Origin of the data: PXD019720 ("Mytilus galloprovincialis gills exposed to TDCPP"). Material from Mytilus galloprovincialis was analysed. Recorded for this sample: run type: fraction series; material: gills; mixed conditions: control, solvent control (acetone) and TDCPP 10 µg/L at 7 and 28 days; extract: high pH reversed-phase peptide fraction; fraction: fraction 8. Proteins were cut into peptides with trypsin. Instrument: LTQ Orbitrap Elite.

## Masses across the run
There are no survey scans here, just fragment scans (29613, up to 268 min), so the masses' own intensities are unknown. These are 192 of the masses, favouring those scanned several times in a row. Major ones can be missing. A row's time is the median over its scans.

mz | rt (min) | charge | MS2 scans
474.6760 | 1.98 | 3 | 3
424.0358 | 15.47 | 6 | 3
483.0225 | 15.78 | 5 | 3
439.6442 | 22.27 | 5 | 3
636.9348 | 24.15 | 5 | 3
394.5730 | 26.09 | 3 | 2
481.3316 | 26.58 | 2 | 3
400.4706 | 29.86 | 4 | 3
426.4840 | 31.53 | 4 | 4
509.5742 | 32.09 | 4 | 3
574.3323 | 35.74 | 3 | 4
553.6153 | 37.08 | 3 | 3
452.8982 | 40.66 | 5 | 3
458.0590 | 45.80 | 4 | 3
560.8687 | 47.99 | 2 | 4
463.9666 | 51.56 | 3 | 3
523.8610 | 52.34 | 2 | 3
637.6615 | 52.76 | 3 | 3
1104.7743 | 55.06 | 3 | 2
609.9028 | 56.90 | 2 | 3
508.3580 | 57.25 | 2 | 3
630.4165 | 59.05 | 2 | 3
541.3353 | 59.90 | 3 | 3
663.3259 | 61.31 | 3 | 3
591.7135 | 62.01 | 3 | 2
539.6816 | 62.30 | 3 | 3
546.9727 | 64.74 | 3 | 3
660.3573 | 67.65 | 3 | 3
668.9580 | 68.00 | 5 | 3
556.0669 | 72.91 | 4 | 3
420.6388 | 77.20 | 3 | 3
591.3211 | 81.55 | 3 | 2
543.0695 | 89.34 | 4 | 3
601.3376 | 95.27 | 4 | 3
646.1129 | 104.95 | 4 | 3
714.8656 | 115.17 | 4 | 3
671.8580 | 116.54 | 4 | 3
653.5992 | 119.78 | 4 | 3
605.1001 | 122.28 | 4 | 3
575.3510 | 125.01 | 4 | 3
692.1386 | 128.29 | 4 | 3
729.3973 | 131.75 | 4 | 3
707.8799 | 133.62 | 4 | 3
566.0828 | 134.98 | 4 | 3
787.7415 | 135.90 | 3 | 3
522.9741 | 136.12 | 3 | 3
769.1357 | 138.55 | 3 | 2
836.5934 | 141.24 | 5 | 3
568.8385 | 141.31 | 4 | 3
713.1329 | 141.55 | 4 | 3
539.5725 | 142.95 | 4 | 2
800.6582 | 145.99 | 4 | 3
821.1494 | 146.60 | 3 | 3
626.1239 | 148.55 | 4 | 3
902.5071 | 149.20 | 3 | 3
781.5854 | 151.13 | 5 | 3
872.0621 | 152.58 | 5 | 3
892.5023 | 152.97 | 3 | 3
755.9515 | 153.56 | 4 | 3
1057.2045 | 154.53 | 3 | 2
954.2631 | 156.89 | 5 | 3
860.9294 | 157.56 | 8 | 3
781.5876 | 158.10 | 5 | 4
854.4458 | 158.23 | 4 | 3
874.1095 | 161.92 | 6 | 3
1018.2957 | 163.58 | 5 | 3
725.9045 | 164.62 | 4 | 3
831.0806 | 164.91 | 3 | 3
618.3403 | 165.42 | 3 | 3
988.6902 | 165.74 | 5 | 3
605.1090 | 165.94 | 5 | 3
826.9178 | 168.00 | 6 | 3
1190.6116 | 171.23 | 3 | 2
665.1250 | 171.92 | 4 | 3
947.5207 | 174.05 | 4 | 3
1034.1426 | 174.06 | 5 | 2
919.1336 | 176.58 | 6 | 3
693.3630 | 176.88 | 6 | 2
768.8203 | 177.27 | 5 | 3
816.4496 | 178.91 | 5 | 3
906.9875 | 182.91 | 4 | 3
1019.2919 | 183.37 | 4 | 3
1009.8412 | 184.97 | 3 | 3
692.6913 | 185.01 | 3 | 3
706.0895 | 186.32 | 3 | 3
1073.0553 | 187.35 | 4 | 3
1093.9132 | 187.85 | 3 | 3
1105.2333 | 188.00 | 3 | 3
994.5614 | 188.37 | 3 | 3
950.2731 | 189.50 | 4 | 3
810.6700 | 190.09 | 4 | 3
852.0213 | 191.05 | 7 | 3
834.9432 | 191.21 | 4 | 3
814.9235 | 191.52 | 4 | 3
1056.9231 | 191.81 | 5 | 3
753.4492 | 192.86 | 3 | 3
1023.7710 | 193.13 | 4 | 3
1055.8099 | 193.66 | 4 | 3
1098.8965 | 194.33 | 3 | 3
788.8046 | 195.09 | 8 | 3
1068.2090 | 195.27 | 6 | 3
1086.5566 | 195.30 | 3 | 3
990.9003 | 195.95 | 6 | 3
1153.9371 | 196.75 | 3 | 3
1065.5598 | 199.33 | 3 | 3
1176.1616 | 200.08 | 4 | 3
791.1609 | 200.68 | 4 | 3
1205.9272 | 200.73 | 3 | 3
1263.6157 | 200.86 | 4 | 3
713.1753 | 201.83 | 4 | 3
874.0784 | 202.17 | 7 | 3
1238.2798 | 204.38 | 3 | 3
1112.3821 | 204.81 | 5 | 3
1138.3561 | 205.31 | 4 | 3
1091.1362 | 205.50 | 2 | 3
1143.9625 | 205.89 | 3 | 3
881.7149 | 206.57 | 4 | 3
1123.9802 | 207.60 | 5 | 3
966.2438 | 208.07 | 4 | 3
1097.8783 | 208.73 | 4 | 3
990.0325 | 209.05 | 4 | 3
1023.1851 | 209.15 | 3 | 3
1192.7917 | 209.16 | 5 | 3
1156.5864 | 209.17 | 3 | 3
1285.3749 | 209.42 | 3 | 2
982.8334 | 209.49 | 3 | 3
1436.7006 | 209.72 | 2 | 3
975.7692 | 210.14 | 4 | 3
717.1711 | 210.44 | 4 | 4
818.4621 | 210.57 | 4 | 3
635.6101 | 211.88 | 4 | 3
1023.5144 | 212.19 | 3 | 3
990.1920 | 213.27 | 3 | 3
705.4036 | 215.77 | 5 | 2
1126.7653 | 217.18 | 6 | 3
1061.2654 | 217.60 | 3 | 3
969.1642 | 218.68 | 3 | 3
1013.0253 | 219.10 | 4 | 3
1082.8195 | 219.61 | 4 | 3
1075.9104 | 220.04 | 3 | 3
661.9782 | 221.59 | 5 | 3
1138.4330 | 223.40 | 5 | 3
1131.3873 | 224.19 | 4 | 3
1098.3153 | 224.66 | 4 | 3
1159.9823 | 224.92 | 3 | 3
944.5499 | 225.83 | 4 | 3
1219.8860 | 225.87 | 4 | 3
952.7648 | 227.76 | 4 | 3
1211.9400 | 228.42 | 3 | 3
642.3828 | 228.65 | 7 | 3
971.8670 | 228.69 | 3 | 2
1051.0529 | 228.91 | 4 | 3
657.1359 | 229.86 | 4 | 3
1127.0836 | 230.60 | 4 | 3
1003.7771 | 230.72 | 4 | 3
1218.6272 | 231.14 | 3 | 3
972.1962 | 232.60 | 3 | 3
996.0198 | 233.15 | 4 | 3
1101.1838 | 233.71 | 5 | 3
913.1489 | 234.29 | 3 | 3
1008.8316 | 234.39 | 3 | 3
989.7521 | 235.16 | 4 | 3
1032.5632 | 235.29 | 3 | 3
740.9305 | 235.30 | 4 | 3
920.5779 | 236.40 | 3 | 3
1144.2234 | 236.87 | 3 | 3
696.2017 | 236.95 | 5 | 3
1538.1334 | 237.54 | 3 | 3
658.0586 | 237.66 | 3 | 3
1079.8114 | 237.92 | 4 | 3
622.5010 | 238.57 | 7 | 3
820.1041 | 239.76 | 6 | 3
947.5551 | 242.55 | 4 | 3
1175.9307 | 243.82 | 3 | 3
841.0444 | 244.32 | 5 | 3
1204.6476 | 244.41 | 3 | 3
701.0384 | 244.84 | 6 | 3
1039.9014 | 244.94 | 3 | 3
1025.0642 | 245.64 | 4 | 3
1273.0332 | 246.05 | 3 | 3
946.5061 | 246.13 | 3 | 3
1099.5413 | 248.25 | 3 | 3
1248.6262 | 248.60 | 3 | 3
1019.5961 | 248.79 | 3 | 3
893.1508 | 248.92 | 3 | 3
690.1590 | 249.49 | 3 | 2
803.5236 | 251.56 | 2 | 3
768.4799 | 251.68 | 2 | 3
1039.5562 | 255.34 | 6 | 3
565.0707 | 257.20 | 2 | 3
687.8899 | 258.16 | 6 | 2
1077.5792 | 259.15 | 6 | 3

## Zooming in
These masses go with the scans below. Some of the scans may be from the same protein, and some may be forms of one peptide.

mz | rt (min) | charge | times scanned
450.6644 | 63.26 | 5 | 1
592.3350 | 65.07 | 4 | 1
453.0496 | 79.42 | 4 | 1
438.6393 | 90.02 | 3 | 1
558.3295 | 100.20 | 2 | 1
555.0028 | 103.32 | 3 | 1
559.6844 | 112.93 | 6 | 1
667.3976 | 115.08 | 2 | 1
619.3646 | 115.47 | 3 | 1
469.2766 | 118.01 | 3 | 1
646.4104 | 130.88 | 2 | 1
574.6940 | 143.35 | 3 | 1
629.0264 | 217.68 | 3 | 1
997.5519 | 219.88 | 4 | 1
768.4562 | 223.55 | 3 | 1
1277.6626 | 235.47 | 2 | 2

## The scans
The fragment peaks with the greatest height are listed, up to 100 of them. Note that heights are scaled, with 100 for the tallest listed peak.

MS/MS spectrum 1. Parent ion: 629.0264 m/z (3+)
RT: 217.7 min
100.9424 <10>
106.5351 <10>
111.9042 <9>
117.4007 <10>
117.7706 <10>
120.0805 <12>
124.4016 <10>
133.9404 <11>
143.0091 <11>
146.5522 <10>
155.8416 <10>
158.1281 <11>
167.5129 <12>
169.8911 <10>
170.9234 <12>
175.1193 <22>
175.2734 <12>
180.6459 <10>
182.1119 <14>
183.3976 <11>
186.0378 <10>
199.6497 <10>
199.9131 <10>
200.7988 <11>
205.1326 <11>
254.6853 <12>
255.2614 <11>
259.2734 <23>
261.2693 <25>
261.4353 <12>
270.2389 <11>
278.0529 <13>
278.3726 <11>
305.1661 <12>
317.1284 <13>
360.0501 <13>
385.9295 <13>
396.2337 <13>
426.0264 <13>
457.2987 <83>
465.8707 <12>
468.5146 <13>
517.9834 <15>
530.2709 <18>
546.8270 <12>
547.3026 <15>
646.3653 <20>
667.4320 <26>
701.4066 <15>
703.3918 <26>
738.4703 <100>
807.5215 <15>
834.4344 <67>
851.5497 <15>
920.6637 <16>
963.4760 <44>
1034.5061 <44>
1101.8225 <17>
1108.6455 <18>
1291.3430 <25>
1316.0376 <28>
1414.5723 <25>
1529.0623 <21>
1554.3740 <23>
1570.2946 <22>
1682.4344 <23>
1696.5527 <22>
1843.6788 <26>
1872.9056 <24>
Assignments: 175.1193 -> y1, 547.3026 -> y4, 646.3653 -> y5, 703.3918 -> y6, 834.4344 -> y7, 963.4760 -> y8, 1034.5061 -> y9, 457.2987 -> b2, 667.4320 -> b4, 738.4703 -> b5, 851.5497 -> b6, 530.2709 -> y4-NH3, 317.1284 -> int. GVC(cam)
Possible peptides:
1) (tmt)-INPLALAEMGVC(cam)IVR (confident)
Source protein: 26S proteasome non-ATPase regulatory subunit 13 (MGAL_10B048711, A0A8B6FUG8)

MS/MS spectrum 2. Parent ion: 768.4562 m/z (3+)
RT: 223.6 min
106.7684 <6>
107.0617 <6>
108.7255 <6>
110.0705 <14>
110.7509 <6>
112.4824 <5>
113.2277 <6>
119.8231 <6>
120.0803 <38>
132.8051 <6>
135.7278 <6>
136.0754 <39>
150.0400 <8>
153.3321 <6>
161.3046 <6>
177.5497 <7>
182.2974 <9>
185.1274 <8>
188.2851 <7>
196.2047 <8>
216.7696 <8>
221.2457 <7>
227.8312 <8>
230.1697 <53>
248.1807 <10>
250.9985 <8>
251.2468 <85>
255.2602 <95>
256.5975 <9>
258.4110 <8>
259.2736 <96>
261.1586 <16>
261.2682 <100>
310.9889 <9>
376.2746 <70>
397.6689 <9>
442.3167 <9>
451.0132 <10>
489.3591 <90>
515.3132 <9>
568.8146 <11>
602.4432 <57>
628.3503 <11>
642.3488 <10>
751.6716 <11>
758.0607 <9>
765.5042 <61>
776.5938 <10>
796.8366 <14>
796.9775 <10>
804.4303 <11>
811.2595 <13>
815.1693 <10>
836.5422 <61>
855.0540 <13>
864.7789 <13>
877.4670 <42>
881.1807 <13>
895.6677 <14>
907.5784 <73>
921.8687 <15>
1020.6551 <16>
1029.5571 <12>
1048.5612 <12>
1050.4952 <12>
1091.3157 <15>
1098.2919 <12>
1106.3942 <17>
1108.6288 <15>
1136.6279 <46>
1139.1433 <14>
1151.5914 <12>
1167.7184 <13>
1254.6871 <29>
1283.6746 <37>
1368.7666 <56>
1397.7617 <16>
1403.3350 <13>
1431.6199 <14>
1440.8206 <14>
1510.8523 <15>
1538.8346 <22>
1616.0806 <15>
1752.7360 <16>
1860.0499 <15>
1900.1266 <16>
Assignments: 376.2746 -> y1, 489.3591 -> y2, 602.4432 -> y3, 765.5042 -> y4, 836.5422 -> y5, 907.5784 -> y6, 1020.6551 -> y7, 1167.7184 -> y8, 515.3132 -> b2, 1136.6279 -> b8, 568.8146 -> b8^2+, 1283.6746 -> b9, 642.3488 -> b9^2+, 1538.8346 -> b12, 877.4670 -> b6-NH3, 1108.6288 -> a8, 1510.8523 -> a12, 120.0803 -> Imm-F, 136.0754 -> Imm-Y, 230.1697 -> cleaved tag
Possible peptides:
1) (tmt)-ERPPNAIEFLAAYLLK(tmt) (confident)
Source protein: Protein dpy-30 homolog (MGAL_10B044508, A0A8B6BZA3)

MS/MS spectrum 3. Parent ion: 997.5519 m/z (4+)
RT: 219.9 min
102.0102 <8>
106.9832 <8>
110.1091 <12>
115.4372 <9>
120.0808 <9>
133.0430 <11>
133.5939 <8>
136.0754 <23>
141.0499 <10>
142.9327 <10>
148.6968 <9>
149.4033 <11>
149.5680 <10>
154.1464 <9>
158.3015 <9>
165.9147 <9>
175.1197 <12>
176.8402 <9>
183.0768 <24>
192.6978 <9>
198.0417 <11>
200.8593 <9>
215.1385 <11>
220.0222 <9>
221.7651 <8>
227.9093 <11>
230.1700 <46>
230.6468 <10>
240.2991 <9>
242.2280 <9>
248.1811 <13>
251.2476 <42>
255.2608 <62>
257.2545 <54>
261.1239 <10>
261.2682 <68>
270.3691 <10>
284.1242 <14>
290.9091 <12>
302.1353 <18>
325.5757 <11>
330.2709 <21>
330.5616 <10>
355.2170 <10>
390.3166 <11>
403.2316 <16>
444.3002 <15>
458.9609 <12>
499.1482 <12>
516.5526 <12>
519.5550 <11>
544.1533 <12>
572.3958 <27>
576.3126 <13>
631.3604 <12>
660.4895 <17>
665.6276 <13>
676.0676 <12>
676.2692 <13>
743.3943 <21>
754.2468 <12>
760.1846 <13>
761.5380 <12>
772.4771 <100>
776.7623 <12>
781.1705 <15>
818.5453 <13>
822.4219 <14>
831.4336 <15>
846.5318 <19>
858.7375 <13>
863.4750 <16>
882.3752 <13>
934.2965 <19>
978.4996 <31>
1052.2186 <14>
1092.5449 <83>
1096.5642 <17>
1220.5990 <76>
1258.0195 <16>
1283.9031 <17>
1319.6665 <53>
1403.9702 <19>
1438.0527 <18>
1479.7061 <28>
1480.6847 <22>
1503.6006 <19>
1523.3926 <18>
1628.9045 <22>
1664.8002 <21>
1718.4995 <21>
Assignments: 175.1197 -> y1, 403.2316 -> y3, 831.4336 -> y7, 978.4996 -> y8, 1092.5449 -> y9, 1220.5990 -> y10, 1319.6665 -> y11, 1479.7061 -> y12, 302.1353 -> b3, 772.4771 -> b5, 183.0768 -> b2-H2O, 284.1242 -> b3-H2O, 572.3958 -> int. TLK(tmt), 120.0808 -> Imm-F, 133.0430 -> Imm-C(cam), 136.0754 -> Imm-Y, 230.1700 -> cleaved tag
Possible peptides:
1) (ac)-SATLK(tmt)PYLNAIK(tmt)HTLTAAIC(cam)VQNFNSQVVER (fairly confident)
Source protein: Actin-related protein 2/3 complex subunit 4 (MGAL_10B047496, A0A8B6DGJ7)

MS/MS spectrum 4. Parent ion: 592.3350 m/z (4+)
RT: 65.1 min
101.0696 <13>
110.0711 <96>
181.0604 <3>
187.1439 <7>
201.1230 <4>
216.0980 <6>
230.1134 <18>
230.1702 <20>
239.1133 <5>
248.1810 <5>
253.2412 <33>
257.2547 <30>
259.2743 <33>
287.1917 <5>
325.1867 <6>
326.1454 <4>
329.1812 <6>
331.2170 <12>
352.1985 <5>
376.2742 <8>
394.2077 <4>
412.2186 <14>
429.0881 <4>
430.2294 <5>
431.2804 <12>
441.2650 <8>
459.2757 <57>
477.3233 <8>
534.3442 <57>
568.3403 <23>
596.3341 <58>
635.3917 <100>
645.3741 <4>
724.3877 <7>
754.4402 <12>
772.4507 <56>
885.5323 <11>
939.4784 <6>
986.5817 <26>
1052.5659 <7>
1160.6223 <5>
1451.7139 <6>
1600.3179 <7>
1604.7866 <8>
Assignments: 376.2742 -> y1, 477.3233 -> y2, 534.3442 -> y3, 635.3917 -> y4, 772.4507 -> y5, 885.5323 -> y6, 986.5817 -> y7, 331.2170 -> b1, 459.2757 -> b2, 596.3341 -> b3, 724.3877 -> b4, 939.4784 -> b6, 1052.5659 -> b7, 754.4402 -> y5-H2O, 441.2650 -> b2-H2O, 431.2804 -> a2, 568.3403 -> a3, 201.1230 -> int. VT, 216.0980 -> int. NT, 230.1134 -> int. TQ, 239.1133 -> int. HT, 329.1812 -> int. NTI, 352.1985 -> int. TIH, 430.2294 -> int. NTIT, 101.0696 -> Imm-Q, 110.0711 -> Imm-H, 230.1702 -> cleaved tag
Possible peptides:
1) (tmt)-TQHQNTITQVTIHTGTK(tmt) (confident)
Source protein: Actin related protein 2/3 complex, subunit 1A/1B (MGAL_10B050807, A0A8B6CYR1)

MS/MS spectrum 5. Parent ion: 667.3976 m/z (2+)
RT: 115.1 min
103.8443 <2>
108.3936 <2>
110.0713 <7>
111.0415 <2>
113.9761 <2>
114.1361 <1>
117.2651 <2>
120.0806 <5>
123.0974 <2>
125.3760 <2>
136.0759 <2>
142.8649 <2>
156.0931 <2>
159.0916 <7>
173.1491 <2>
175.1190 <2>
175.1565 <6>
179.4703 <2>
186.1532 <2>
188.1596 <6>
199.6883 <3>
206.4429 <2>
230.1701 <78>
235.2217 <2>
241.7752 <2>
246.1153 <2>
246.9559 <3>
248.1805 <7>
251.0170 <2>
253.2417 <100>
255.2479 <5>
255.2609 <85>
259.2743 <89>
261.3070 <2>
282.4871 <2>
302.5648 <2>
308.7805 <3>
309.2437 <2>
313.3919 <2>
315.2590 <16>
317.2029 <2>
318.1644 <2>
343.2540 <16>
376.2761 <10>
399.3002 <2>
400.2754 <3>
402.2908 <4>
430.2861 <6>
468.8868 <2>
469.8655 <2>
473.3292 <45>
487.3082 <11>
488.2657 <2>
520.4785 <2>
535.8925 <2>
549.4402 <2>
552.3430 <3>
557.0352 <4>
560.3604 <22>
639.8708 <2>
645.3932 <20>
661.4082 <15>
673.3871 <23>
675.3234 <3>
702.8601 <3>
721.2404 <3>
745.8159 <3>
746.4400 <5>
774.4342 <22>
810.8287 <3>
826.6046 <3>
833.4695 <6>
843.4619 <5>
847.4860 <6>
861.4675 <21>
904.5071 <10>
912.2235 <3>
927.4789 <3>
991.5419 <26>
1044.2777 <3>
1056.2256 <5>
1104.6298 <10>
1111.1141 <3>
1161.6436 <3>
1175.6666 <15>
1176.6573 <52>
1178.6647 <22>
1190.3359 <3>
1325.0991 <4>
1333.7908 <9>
Assignments: 376.2761 -> y1, 473.3292 -> y2, 560.3604 -> y3, 661.4082 -> y4, 847.4860 -> y5, 904.5071 -> y6, 991.5419 -> y7, 343.2540 -> b1, 430.2861 -> b2, 487.3082 -> b3, 673.3871 -> b4, 774.4342 -> b5, 861.4675 -> b6, 843.4619 -> b6-H2O, 315.2590 -> a1, 402.2908 -> a2, 645.3932 -> a4, 746.4400 -> a5, 833.4695 -> a6, 1333.7908 -> prec, 159.0916 -> Imm-W, 230.1701 -> cleaved tag
Possible peptides:
1) (tmt)-LSGWTSPK(tmt) (confident)
Source protein: Aconitate hydratase, mitochondrial (MGAL_10B008954, A0A8B6CGZ3)

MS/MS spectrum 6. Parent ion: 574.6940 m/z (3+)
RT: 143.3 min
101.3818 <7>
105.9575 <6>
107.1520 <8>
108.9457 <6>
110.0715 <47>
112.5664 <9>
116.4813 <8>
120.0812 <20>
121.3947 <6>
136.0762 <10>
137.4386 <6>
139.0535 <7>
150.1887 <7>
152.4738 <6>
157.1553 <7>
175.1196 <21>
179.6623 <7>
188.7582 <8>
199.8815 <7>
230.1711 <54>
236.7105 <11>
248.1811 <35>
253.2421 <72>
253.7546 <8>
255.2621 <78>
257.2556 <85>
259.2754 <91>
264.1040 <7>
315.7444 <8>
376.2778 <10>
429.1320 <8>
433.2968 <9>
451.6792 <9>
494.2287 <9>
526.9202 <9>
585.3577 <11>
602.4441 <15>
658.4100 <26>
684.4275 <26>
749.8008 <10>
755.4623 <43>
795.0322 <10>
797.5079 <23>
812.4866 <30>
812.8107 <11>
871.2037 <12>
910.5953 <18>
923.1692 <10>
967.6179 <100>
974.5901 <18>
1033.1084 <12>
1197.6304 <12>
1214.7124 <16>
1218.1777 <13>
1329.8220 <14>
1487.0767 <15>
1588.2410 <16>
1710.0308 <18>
Assignments: 376.2778 -> y1, 433.2968 -> y2, 658.4100 -> y5, 755.4623 -> y6, 812.4866 -> y7, 585.3577 -> b4, 684.4275 -> b5, 797.5079 -> b6, 910.5953 -> b7, 967.6179 -> b8, 230.1711 -> cleaved tag
Possible peptides:
1) (tmt)-GINAVLLGPPGAGK(tmt) (confident)
Source protein: Adenylate kinase (MGAL_10B014075, A0A8B6GKD6)

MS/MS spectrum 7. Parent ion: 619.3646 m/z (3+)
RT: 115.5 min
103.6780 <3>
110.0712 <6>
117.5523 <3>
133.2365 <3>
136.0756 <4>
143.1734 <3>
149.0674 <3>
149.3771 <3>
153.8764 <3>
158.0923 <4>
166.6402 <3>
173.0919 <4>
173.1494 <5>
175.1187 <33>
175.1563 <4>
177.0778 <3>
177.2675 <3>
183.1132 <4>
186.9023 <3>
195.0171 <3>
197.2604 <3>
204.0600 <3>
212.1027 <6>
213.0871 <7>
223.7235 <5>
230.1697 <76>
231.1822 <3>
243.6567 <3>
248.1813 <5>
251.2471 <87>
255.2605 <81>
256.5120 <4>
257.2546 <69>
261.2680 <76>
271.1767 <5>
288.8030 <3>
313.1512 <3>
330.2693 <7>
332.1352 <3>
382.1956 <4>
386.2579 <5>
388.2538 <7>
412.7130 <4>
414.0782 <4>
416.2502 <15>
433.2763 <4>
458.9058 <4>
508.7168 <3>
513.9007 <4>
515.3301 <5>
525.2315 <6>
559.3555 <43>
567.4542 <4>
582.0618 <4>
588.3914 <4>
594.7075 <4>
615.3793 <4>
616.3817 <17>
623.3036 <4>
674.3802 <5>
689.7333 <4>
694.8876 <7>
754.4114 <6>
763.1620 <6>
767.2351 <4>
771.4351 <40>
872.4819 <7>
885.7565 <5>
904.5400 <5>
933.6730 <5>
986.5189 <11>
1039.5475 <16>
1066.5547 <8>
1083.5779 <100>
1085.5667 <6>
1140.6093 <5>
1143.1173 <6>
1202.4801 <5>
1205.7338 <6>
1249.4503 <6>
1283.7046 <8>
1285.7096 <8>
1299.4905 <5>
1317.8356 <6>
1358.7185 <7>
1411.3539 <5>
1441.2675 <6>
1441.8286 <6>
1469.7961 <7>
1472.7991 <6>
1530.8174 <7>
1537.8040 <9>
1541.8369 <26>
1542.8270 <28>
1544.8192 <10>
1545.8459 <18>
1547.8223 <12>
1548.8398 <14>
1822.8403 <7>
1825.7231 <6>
Assignments: 175.1187 -> y1, 559.3555 -> y5, 674.3802 -> y6, 771.4351 -> y7, 872.4819 -> y8, 986.5189 -> y9, 1083.5779 -> y10, 416.2502 -> b1, 158.0923 -> y1-NH3, 271.1767 -> y2-NH3, 754.4114 -> y7-NH3, 1066.5547 -> y10-NH3, 388.2538 -> a1, 313.1512 -> int. PNT, 525.2315 -> int. PNTPD, 230.1697 -> cleaved tag
Possible peptides:
1) (tmt)-WK(tmt)PNTPDVTALR (confident)
Source protein: non-specific serine/threonine protein kinase (MGAL_10B089353, A0A8B6EE61)

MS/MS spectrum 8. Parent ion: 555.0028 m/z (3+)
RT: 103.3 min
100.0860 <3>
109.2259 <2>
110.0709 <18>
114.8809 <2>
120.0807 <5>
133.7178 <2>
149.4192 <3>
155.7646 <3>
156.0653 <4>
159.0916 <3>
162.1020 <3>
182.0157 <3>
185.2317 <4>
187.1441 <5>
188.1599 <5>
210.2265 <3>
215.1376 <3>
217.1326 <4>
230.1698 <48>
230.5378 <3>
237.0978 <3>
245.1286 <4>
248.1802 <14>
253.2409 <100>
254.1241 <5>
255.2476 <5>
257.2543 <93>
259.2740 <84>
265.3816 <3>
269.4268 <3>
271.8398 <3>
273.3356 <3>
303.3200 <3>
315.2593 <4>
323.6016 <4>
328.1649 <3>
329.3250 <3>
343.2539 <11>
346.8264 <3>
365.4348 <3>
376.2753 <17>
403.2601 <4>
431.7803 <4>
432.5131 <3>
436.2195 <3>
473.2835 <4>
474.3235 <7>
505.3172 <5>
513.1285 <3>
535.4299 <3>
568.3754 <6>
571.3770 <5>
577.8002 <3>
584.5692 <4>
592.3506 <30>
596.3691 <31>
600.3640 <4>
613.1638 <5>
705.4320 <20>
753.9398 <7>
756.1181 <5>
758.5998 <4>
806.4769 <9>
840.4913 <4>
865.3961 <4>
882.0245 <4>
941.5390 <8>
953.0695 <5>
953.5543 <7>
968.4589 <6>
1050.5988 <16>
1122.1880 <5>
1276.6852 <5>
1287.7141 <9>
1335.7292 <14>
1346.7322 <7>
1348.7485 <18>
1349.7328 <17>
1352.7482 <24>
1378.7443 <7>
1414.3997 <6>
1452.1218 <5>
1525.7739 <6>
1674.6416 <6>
Assignments: 376.2753 -> y1, 505.3172 -> y2, 592.3506 -> y3, 705.4320 -> y4, 806.4769 -> y5, 953.5543 -> y6, 1050.5988 -> y7, 343.2539 -> b1, 1287.7141 -> b9, 596.3691 -> b3-NH3, 840.4913 -> b5-NH3, 941.5390 -> b6-NH3, 315.2593 -> a1, 120.0807 -> Imm-F, 230.1698 -> cleaved tag
Possible peptides:
1) (tmt)-LNRPFTLSEK(tmt) (confident)
Source protein: Aconitate hydratase, mitochondrial (MGAL_10B008954, A0A8B6CGZ3)

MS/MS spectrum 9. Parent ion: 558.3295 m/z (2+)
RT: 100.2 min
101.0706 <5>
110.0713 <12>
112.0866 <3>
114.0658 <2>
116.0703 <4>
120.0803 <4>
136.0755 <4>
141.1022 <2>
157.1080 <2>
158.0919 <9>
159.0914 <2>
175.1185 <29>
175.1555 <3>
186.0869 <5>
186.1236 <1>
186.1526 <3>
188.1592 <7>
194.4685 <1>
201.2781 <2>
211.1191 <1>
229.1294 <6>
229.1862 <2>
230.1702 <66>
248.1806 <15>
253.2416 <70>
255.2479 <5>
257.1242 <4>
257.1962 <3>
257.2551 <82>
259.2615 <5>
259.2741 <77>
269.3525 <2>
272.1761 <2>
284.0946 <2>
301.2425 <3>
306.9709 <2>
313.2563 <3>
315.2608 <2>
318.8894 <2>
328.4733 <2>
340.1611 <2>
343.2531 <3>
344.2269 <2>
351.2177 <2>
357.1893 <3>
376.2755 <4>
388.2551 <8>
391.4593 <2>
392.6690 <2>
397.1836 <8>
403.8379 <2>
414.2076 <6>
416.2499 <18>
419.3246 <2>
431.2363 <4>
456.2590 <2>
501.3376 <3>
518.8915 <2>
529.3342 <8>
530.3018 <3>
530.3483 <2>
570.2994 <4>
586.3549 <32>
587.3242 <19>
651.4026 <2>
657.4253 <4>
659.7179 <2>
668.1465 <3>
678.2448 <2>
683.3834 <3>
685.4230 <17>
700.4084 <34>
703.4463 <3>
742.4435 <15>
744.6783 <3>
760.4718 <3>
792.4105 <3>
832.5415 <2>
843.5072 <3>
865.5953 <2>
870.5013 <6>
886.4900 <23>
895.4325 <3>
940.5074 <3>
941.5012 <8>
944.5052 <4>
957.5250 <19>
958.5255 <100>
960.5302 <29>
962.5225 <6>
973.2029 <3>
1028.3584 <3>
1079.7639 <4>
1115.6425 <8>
Assignments: 175.1185 -> y1, 431.2363 -> y4, 530.3018 -> y5, 587.3242 -> y6, 700.4084 -> y7, 416.2499 -> b1, 529.3342 -> b2, 586.3549 -> b3, 685.4230 -> b4, 742.4435 -> b5, 870.5013 -> b6, 157.1080 -> y1-H2O, 158.0919 -> y1-NH3, 229.1294 -> y2-NH3, 357.1893 -> y3-NH3, 414.2076 -> y4-NH3, 570.2994 -> y6-NH3, 683.3834 -> y7-NH3, 388.2551 -> a1, 501.3376 -> a2, 657.4253 -> a4, 257.1242 -> int. GQA, 101.0706 -> Imm-Q, 112.0866 -> Imm-R-NH3, 159.0914 -> Imm-W, 230.1702 -> cleaved tag
Possible peptides:
1) (tmt)-WIGVGQAR (confident)
Source protein: Adenylosuccinate synthase (MGAL_10B065893, A0A8B6BXI6)

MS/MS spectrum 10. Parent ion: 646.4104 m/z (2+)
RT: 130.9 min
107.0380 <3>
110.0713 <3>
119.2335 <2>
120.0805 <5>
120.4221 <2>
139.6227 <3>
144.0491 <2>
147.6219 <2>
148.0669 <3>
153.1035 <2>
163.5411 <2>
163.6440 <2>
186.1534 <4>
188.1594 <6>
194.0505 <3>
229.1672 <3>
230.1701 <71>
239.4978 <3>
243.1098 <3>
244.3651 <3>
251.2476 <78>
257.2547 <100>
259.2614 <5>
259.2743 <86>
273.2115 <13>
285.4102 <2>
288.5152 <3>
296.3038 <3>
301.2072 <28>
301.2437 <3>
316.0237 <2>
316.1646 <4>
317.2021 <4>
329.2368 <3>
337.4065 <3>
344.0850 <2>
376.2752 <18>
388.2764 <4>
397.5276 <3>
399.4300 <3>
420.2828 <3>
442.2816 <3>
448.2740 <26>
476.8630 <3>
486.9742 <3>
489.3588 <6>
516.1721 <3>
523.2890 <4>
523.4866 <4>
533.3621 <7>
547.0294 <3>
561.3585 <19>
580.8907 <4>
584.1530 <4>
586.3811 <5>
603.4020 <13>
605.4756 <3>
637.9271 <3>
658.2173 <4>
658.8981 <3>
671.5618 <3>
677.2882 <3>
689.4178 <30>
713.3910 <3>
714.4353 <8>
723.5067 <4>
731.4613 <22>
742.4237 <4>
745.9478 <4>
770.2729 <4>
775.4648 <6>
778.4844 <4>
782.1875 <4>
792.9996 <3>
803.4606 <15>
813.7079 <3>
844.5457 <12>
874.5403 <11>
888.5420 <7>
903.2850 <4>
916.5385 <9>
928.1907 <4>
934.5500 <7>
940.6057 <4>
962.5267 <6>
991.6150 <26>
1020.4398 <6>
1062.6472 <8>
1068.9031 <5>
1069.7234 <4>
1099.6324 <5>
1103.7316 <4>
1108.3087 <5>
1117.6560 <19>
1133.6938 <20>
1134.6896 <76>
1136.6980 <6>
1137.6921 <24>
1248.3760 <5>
Assignments: 376.2752 -> y1, 489.3588 -> y2, 603.4020 -> y3, 731.4613 -> y4, 844.5457 -> y5, 991.6150 -> y6, 301.2072 -> b1, 448.2740 -> b2, 561.3585 -> b3, 689.4178 -> b4, 803.4606 -> b5, 916.5385 -> b6, 586.3811 -> y3-NH3, 714.4353 -> y4-NH3, 273.2115 -> a1, 420.2828 -> a2, 533.3621 -> a3, 775.4648 -> a5, 120.0805 -> Imm-F, 230.1701 -> cleaved tag
Possible peptides:
1) (tmt)-AFLQNLK(tmt) (confident)
Source protein: cystathionine gamma-lyase (AM593_02859, A0A3L5TR45)

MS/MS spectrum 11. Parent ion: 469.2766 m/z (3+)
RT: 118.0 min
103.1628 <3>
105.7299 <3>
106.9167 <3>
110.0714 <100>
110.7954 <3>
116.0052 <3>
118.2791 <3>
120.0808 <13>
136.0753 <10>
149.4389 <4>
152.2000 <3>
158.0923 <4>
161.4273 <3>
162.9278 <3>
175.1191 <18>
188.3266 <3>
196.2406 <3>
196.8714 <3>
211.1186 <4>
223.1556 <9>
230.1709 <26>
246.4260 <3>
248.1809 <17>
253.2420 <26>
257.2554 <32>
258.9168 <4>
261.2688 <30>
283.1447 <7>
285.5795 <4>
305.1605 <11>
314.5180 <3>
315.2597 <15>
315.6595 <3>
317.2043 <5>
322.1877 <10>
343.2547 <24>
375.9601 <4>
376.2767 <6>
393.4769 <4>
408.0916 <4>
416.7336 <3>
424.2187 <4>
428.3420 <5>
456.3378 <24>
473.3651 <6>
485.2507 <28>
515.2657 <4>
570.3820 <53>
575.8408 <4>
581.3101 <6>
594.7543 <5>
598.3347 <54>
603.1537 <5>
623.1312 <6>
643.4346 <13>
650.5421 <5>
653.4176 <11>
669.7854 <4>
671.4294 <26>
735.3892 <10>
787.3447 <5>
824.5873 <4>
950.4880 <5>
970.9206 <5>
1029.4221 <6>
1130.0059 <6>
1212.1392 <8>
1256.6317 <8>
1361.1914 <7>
Assignments: 175.1191 -> y1, 322.1877 -> y2, 485.2507 -> y3, 598.3347 -> y4, 735.3892 -> y5, 950.4880 -> y7, 343.2547 -> b1, 456.3378 -> b2, 570.3820 -> b3, 671.4294 -> b4, 158.0923 -> y1-NH3, 305.1605 -> y2-NH3, 581.3101 -> y4-NH3, 653.4176 -> b4-H2O, 315.2597 -> a1, 428.3420 -> a2, 643.4346 -> a4, 110.0714 -> Imm-H, 120.0808 -> Imm-F, 136.0753 -> Imm-Y, 230.1709 -> cleaved tag
Possible peptides:
1) (tmt)-ILNTHIYFR (confident)
Source protein: Sulfotransferase domain-containing protein (MGAL_10B033806, A0A8B6EHG3)

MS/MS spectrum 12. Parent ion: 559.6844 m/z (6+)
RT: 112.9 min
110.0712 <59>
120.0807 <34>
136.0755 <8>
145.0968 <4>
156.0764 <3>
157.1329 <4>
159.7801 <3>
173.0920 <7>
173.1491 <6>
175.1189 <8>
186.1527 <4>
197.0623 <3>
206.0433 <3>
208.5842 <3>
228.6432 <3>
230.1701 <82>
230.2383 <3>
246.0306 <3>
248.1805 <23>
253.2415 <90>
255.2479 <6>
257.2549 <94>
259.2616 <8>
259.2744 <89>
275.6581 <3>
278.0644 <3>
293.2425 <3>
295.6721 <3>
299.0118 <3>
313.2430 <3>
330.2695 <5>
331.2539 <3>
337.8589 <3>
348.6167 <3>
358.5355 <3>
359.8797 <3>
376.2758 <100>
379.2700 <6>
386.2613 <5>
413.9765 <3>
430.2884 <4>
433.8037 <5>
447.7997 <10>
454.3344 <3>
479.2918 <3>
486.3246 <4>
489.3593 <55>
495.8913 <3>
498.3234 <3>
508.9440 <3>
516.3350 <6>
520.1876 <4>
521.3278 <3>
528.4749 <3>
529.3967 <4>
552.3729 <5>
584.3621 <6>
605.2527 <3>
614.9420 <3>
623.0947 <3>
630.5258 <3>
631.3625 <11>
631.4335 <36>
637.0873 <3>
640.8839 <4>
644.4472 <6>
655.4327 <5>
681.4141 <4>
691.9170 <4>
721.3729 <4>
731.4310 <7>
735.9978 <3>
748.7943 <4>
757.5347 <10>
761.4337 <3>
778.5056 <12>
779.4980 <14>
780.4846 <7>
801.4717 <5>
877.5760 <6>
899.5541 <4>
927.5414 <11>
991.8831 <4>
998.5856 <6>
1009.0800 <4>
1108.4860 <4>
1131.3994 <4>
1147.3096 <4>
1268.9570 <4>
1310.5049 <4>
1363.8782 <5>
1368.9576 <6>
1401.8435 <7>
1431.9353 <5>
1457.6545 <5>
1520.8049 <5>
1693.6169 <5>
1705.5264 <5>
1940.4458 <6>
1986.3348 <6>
Assignments: 376.2758 -> y1, 489.3593 -> y2, 631.4335 -> y4, 778.5056 -> y5, 877.5760 -> y6, 1363.8782 -> y8, 779.4980 -> y10^2+, 644.4472 -> b2, 757.5347 -> b3, 379.2700 -> b3^2+, 447.7997 -> b4^2+, 498.3234 -> b5^2+, 640.8839 -> b8^2+, 516.3350 -> int. ASK(tmt), 552.3729 -> int. K(tmt)PP, 584.3621 -> int. PK(tmt)E, 631.3625 -> int. DASK(tmt), 681.4141 -> int. PPK(tmt)E, 780.4846 -> int. PPK(tmt)EV, 110.0712 -> Imm-H, 120.0807 -> Imm-F, 230.1701 -> cleaved tag
Possible peptides:
1) (tmt)-K(tmt)GIHTAVDASK(tmt)PPK(tmt)EVFAAIK(tmt) (confident)
Source protein: Adenylate kinase (MGAL_10B014075, A0A8B6GKD6)

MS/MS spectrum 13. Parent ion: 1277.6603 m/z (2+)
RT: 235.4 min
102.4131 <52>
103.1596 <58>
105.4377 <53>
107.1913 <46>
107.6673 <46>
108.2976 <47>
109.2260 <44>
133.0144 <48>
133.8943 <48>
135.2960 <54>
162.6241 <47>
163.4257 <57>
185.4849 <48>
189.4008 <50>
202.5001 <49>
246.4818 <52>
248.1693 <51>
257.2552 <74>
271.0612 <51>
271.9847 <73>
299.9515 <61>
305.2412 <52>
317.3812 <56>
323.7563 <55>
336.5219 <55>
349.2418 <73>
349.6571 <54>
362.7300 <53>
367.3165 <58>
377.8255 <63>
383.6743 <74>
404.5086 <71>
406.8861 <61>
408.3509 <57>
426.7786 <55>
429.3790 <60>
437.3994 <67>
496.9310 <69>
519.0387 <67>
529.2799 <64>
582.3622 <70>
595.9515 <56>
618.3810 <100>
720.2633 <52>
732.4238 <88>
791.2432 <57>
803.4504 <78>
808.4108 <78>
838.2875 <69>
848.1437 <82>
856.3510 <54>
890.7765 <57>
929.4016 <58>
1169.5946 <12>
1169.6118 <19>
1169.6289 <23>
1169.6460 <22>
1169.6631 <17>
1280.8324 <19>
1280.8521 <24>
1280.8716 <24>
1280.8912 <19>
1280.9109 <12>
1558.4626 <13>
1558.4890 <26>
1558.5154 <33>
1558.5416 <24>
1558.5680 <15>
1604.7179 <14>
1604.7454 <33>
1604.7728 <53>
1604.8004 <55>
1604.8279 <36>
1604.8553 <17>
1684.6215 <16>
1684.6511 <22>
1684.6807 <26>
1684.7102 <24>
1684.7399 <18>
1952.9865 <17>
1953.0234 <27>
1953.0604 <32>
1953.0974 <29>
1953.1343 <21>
Assignments: 808.4108 -> y6, 1604.8004 -> y14, 618.3810 -> b3, 732.4238 -> b4, 803.4504 -> b5, 349.2418 -> a1
Possible peptides:
1) (tmt)-FLQNAFGPVPSPFDC(cam)FLVNR (fairly confident)
Source protein: cystathionine gamma-lyase (AM593_02859, A0A3L5TR45)

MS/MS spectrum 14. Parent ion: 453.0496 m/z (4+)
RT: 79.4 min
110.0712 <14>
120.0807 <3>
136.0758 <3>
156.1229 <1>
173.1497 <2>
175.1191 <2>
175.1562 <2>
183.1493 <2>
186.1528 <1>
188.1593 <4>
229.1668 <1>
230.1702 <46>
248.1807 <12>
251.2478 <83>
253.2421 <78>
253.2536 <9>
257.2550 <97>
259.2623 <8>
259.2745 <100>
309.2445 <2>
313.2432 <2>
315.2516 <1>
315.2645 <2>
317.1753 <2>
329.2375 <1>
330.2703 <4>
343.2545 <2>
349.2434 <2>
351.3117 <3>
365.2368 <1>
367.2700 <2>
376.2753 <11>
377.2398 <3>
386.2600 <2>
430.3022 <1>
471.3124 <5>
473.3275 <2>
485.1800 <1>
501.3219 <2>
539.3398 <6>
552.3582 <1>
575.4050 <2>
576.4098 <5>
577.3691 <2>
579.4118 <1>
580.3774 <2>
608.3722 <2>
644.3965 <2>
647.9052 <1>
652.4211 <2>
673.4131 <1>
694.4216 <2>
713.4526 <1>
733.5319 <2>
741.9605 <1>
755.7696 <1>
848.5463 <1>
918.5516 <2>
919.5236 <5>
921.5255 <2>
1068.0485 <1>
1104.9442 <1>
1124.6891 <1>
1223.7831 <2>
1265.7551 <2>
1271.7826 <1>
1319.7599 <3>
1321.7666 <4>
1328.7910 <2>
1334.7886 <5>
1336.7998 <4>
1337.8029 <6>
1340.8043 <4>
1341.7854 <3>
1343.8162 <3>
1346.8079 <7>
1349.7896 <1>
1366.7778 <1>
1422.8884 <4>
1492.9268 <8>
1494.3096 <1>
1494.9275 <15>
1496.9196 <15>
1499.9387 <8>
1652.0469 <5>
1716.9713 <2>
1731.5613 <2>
Assignments: 376.2753 -> y1, 733.5319 -> y2, 367.2700 -> y2^2+, 377.2398 -> b1, 848.5463 -> b3, 349.2434 -> a1, 120.0807 -> Imm-F, 230.1702 -> cleaved tag
Possible peptides:
1) (tmt)-FK(tmt)NLDK(tmt)K(tmt) (doubtful)
Source protein: Actin related protein 2/3 complex, subunit 1A/1B (MGAL_10B050807, A0A8B6CYR1), if the peptide is right

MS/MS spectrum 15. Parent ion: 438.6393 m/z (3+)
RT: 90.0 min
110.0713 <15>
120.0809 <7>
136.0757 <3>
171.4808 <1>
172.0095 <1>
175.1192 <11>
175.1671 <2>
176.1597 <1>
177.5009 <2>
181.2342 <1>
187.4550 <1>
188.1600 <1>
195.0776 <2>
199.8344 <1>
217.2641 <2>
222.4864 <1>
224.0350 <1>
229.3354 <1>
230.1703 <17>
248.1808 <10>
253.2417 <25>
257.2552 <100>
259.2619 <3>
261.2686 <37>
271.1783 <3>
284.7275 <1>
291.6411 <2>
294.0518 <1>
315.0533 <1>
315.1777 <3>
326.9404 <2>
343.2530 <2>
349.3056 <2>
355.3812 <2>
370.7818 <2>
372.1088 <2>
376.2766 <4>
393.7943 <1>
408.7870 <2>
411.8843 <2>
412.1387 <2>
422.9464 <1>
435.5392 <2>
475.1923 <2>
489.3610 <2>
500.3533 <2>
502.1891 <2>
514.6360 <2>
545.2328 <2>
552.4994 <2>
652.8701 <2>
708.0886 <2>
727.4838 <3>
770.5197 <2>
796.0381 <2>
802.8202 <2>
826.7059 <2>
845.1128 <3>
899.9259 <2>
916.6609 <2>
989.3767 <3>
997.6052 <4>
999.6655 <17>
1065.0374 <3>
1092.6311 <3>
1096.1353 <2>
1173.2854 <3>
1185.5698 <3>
Assignments: -
Possible peptides: no confident match

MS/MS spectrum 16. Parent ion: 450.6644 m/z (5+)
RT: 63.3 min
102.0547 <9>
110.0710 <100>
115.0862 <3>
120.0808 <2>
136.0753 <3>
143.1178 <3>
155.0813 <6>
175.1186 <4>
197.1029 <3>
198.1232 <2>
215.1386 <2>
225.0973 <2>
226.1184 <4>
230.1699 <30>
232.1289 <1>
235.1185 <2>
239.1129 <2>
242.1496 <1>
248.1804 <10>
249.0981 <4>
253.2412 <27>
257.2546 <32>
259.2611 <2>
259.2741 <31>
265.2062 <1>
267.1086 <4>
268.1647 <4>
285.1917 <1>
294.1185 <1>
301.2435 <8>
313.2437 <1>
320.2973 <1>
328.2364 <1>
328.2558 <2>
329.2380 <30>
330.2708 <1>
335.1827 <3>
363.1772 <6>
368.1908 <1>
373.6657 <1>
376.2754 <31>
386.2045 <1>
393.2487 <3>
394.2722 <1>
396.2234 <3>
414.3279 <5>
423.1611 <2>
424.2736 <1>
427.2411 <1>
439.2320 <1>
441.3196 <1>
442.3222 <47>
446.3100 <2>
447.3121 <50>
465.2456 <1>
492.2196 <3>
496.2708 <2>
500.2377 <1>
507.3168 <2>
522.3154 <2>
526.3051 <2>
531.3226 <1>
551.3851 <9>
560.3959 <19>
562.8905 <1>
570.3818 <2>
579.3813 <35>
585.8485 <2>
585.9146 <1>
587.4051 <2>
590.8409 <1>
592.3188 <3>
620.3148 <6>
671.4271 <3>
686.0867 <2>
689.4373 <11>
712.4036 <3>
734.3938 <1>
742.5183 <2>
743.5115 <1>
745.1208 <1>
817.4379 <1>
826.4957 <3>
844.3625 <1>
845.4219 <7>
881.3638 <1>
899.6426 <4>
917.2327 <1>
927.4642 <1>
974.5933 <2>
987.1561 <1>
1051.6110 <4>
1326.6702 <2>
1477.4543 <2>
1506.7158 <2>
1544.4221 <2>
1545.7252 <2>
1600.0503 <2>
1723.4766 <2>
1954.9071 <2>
Assignments: 376.2754 -> y1, 447.3121 -> y2, 560.3959 -> y3, 689.4373 -> y4, 826.4957 -> y5, 1051.6110 -> y7, 526.3051 -> y7^2+, 329.2380 -> b1, 442.3222 -> b2, 579.3813 -> b3, 974.5933 -> b7, 531.3226 -> b8^2+, 712.4036 -> b11^2+, 671.4271 -> y4-H2O, 522.3154 -> b8-H2O^2+, 590.8409 -> b9-H2O^2+, 301.2435 -> a1, 414.3279 -> a2, 551.3851 -> a3, 155.0813 -> int. PG, 197.1029 -> int. SH-CO, 198.1232 -> int. PQ-CO, 225.0973 -> int. SH, 226.1184 -> int. PQ, 235.1185 -> int. HP, 239.1129 -> int. HE-CO, 242.1496 -> int. LQ, 249.0981 -> int. HE-H2O, 267.1086 -> int. HE, 268.1647 -> int. PGL, 363.1772 -> int. HPQ, 386.2045 -> int. GLQS, 396.2234 -> int. PGLQ, 492.2196 -> int. PQHE, 500.2377 -> int. HPQH, 620.3148 -> int. PGLQSH, 102.0547 -> Imm-E, 110.0710 -> Imm-H, 230.1699 -> cleaved tag
Possible peptides:
1) (tmt)-VIHPGLQSHPQHELAK(tmt) (confident)
Source protein: cystathionine gamma-lyase (AM593_02859, A0A3L5TR45)

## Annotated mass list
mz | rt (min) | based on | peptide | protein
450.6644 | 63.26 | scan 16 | (tmt)-VIHPGLQSHPQHELAK(tmt) | cystathionine gamma-lyase (A0A3L5TR45)
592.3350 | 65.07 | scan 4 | (tmt)-TQHQNTITQVTIHTGTK(tmt) | Actin related protein 2/3 complex, subunit 1A/1B (A0A8B6CYR1)
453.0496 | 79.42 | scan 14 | (tmt)-FK(tmt)NLDK(tmt)K(tmt) (only a guess) | Actin related protein 2/3 complex, subunit 1A/1B (A0A8B6CYR1), if the peptide is right
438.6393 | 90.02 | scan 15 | unknown | -
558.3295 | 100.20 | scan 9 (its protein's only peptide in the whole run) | (tmt)-WIGVGQAR | Adenylosuccinate synthase (A0A8B6BXI6) (rests on one peptide)
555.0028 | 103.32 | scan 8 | (tmt)-LNRPFTLSEK(tmt) | Aconitate hydratase, mitochondrial (A0A8B6CGZ3)
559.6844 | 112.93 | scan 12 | (tmt)-K(tmt)GIHTAVDASK(tmt)PPK(tmt)EVFAAIK(tmt) | Adenylate kinase (A0A8B6GKD6)
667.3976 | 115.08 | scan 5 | (tmt)-LSGWTSPK(tmt) | Aconitate hydratase, mitochondrial (A0A8B6CGZ3)
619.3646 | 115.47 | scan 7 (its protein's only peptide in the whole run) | (tmt)-WK(tmt)PNTPDVTALR | non-specific serine/threonine protein kinase (A0A8B6EE61) (rests on one peptide)
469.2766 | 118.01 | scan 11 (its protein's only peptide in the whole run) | (tmt)-ILNTHIYFR | Sulfotransferase domain-containing protein (A0A8B6EHG3) (rests on one peptide)
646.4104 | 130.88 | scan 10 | (tmt)-AFLQNLK(tmt) | cystathionine gamma-lyase (A0A3L5TR45)
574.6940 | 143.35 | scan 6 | (tmt)-GINAVLLGPPGAGK(tmt) | Adenylate kinase (A0A8B6GKD6)
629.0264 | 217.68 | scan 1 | (tmt)-INPLALAEMGVC(cam)IVR | 26S proteasome non-ATPase regulatory subunit 13 (A0A8B6FUG8)
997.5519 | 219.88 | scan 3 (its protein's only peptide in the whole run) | (ac)-SATLK(tmt)PYLNAIK(tmt)HTLTAAIC(cam)VQNFNSQVVER | Actin-related protein 2/3 complex subunit 4 (A0A8B6DGJ7) (rests on one peptide)
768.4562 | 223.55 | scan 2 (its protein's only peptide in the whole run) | (tmt)-ERPPNAIEFLAAYLLK(tmt) | Protein dpy-30 homolog (A0A8B6BZA3) (rests on one peptide)
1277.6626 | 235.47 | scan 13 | (tmt)-FLQNAFGPVPSPFDC(cam)FLVNR | cystathionine gamma-lyase (A0A3L5TR45)

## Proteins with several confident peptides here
- Scans 5 and 8: 2 peptides of Aconitate hydratase, mitochondrial (MGAL_10B008954, A0A8B6CGZ3). These scans cover residues 61-70 and 240-247 of its 782 residues.
- Scans 6 and 12: 2 peptides of Adenylate kinase (MGAL_10B014075, A0A8B6GKD6). These scans cover residues 12-25 and 201-221 of its 249 residues.
- Scans 10, 13 and 16: 3 peptides of cystathionine gamma-lyase (AM593_02859, A0A3L5TR45). These scans cover residues 173-192, 224-239 and 262-268 of its 335 residues.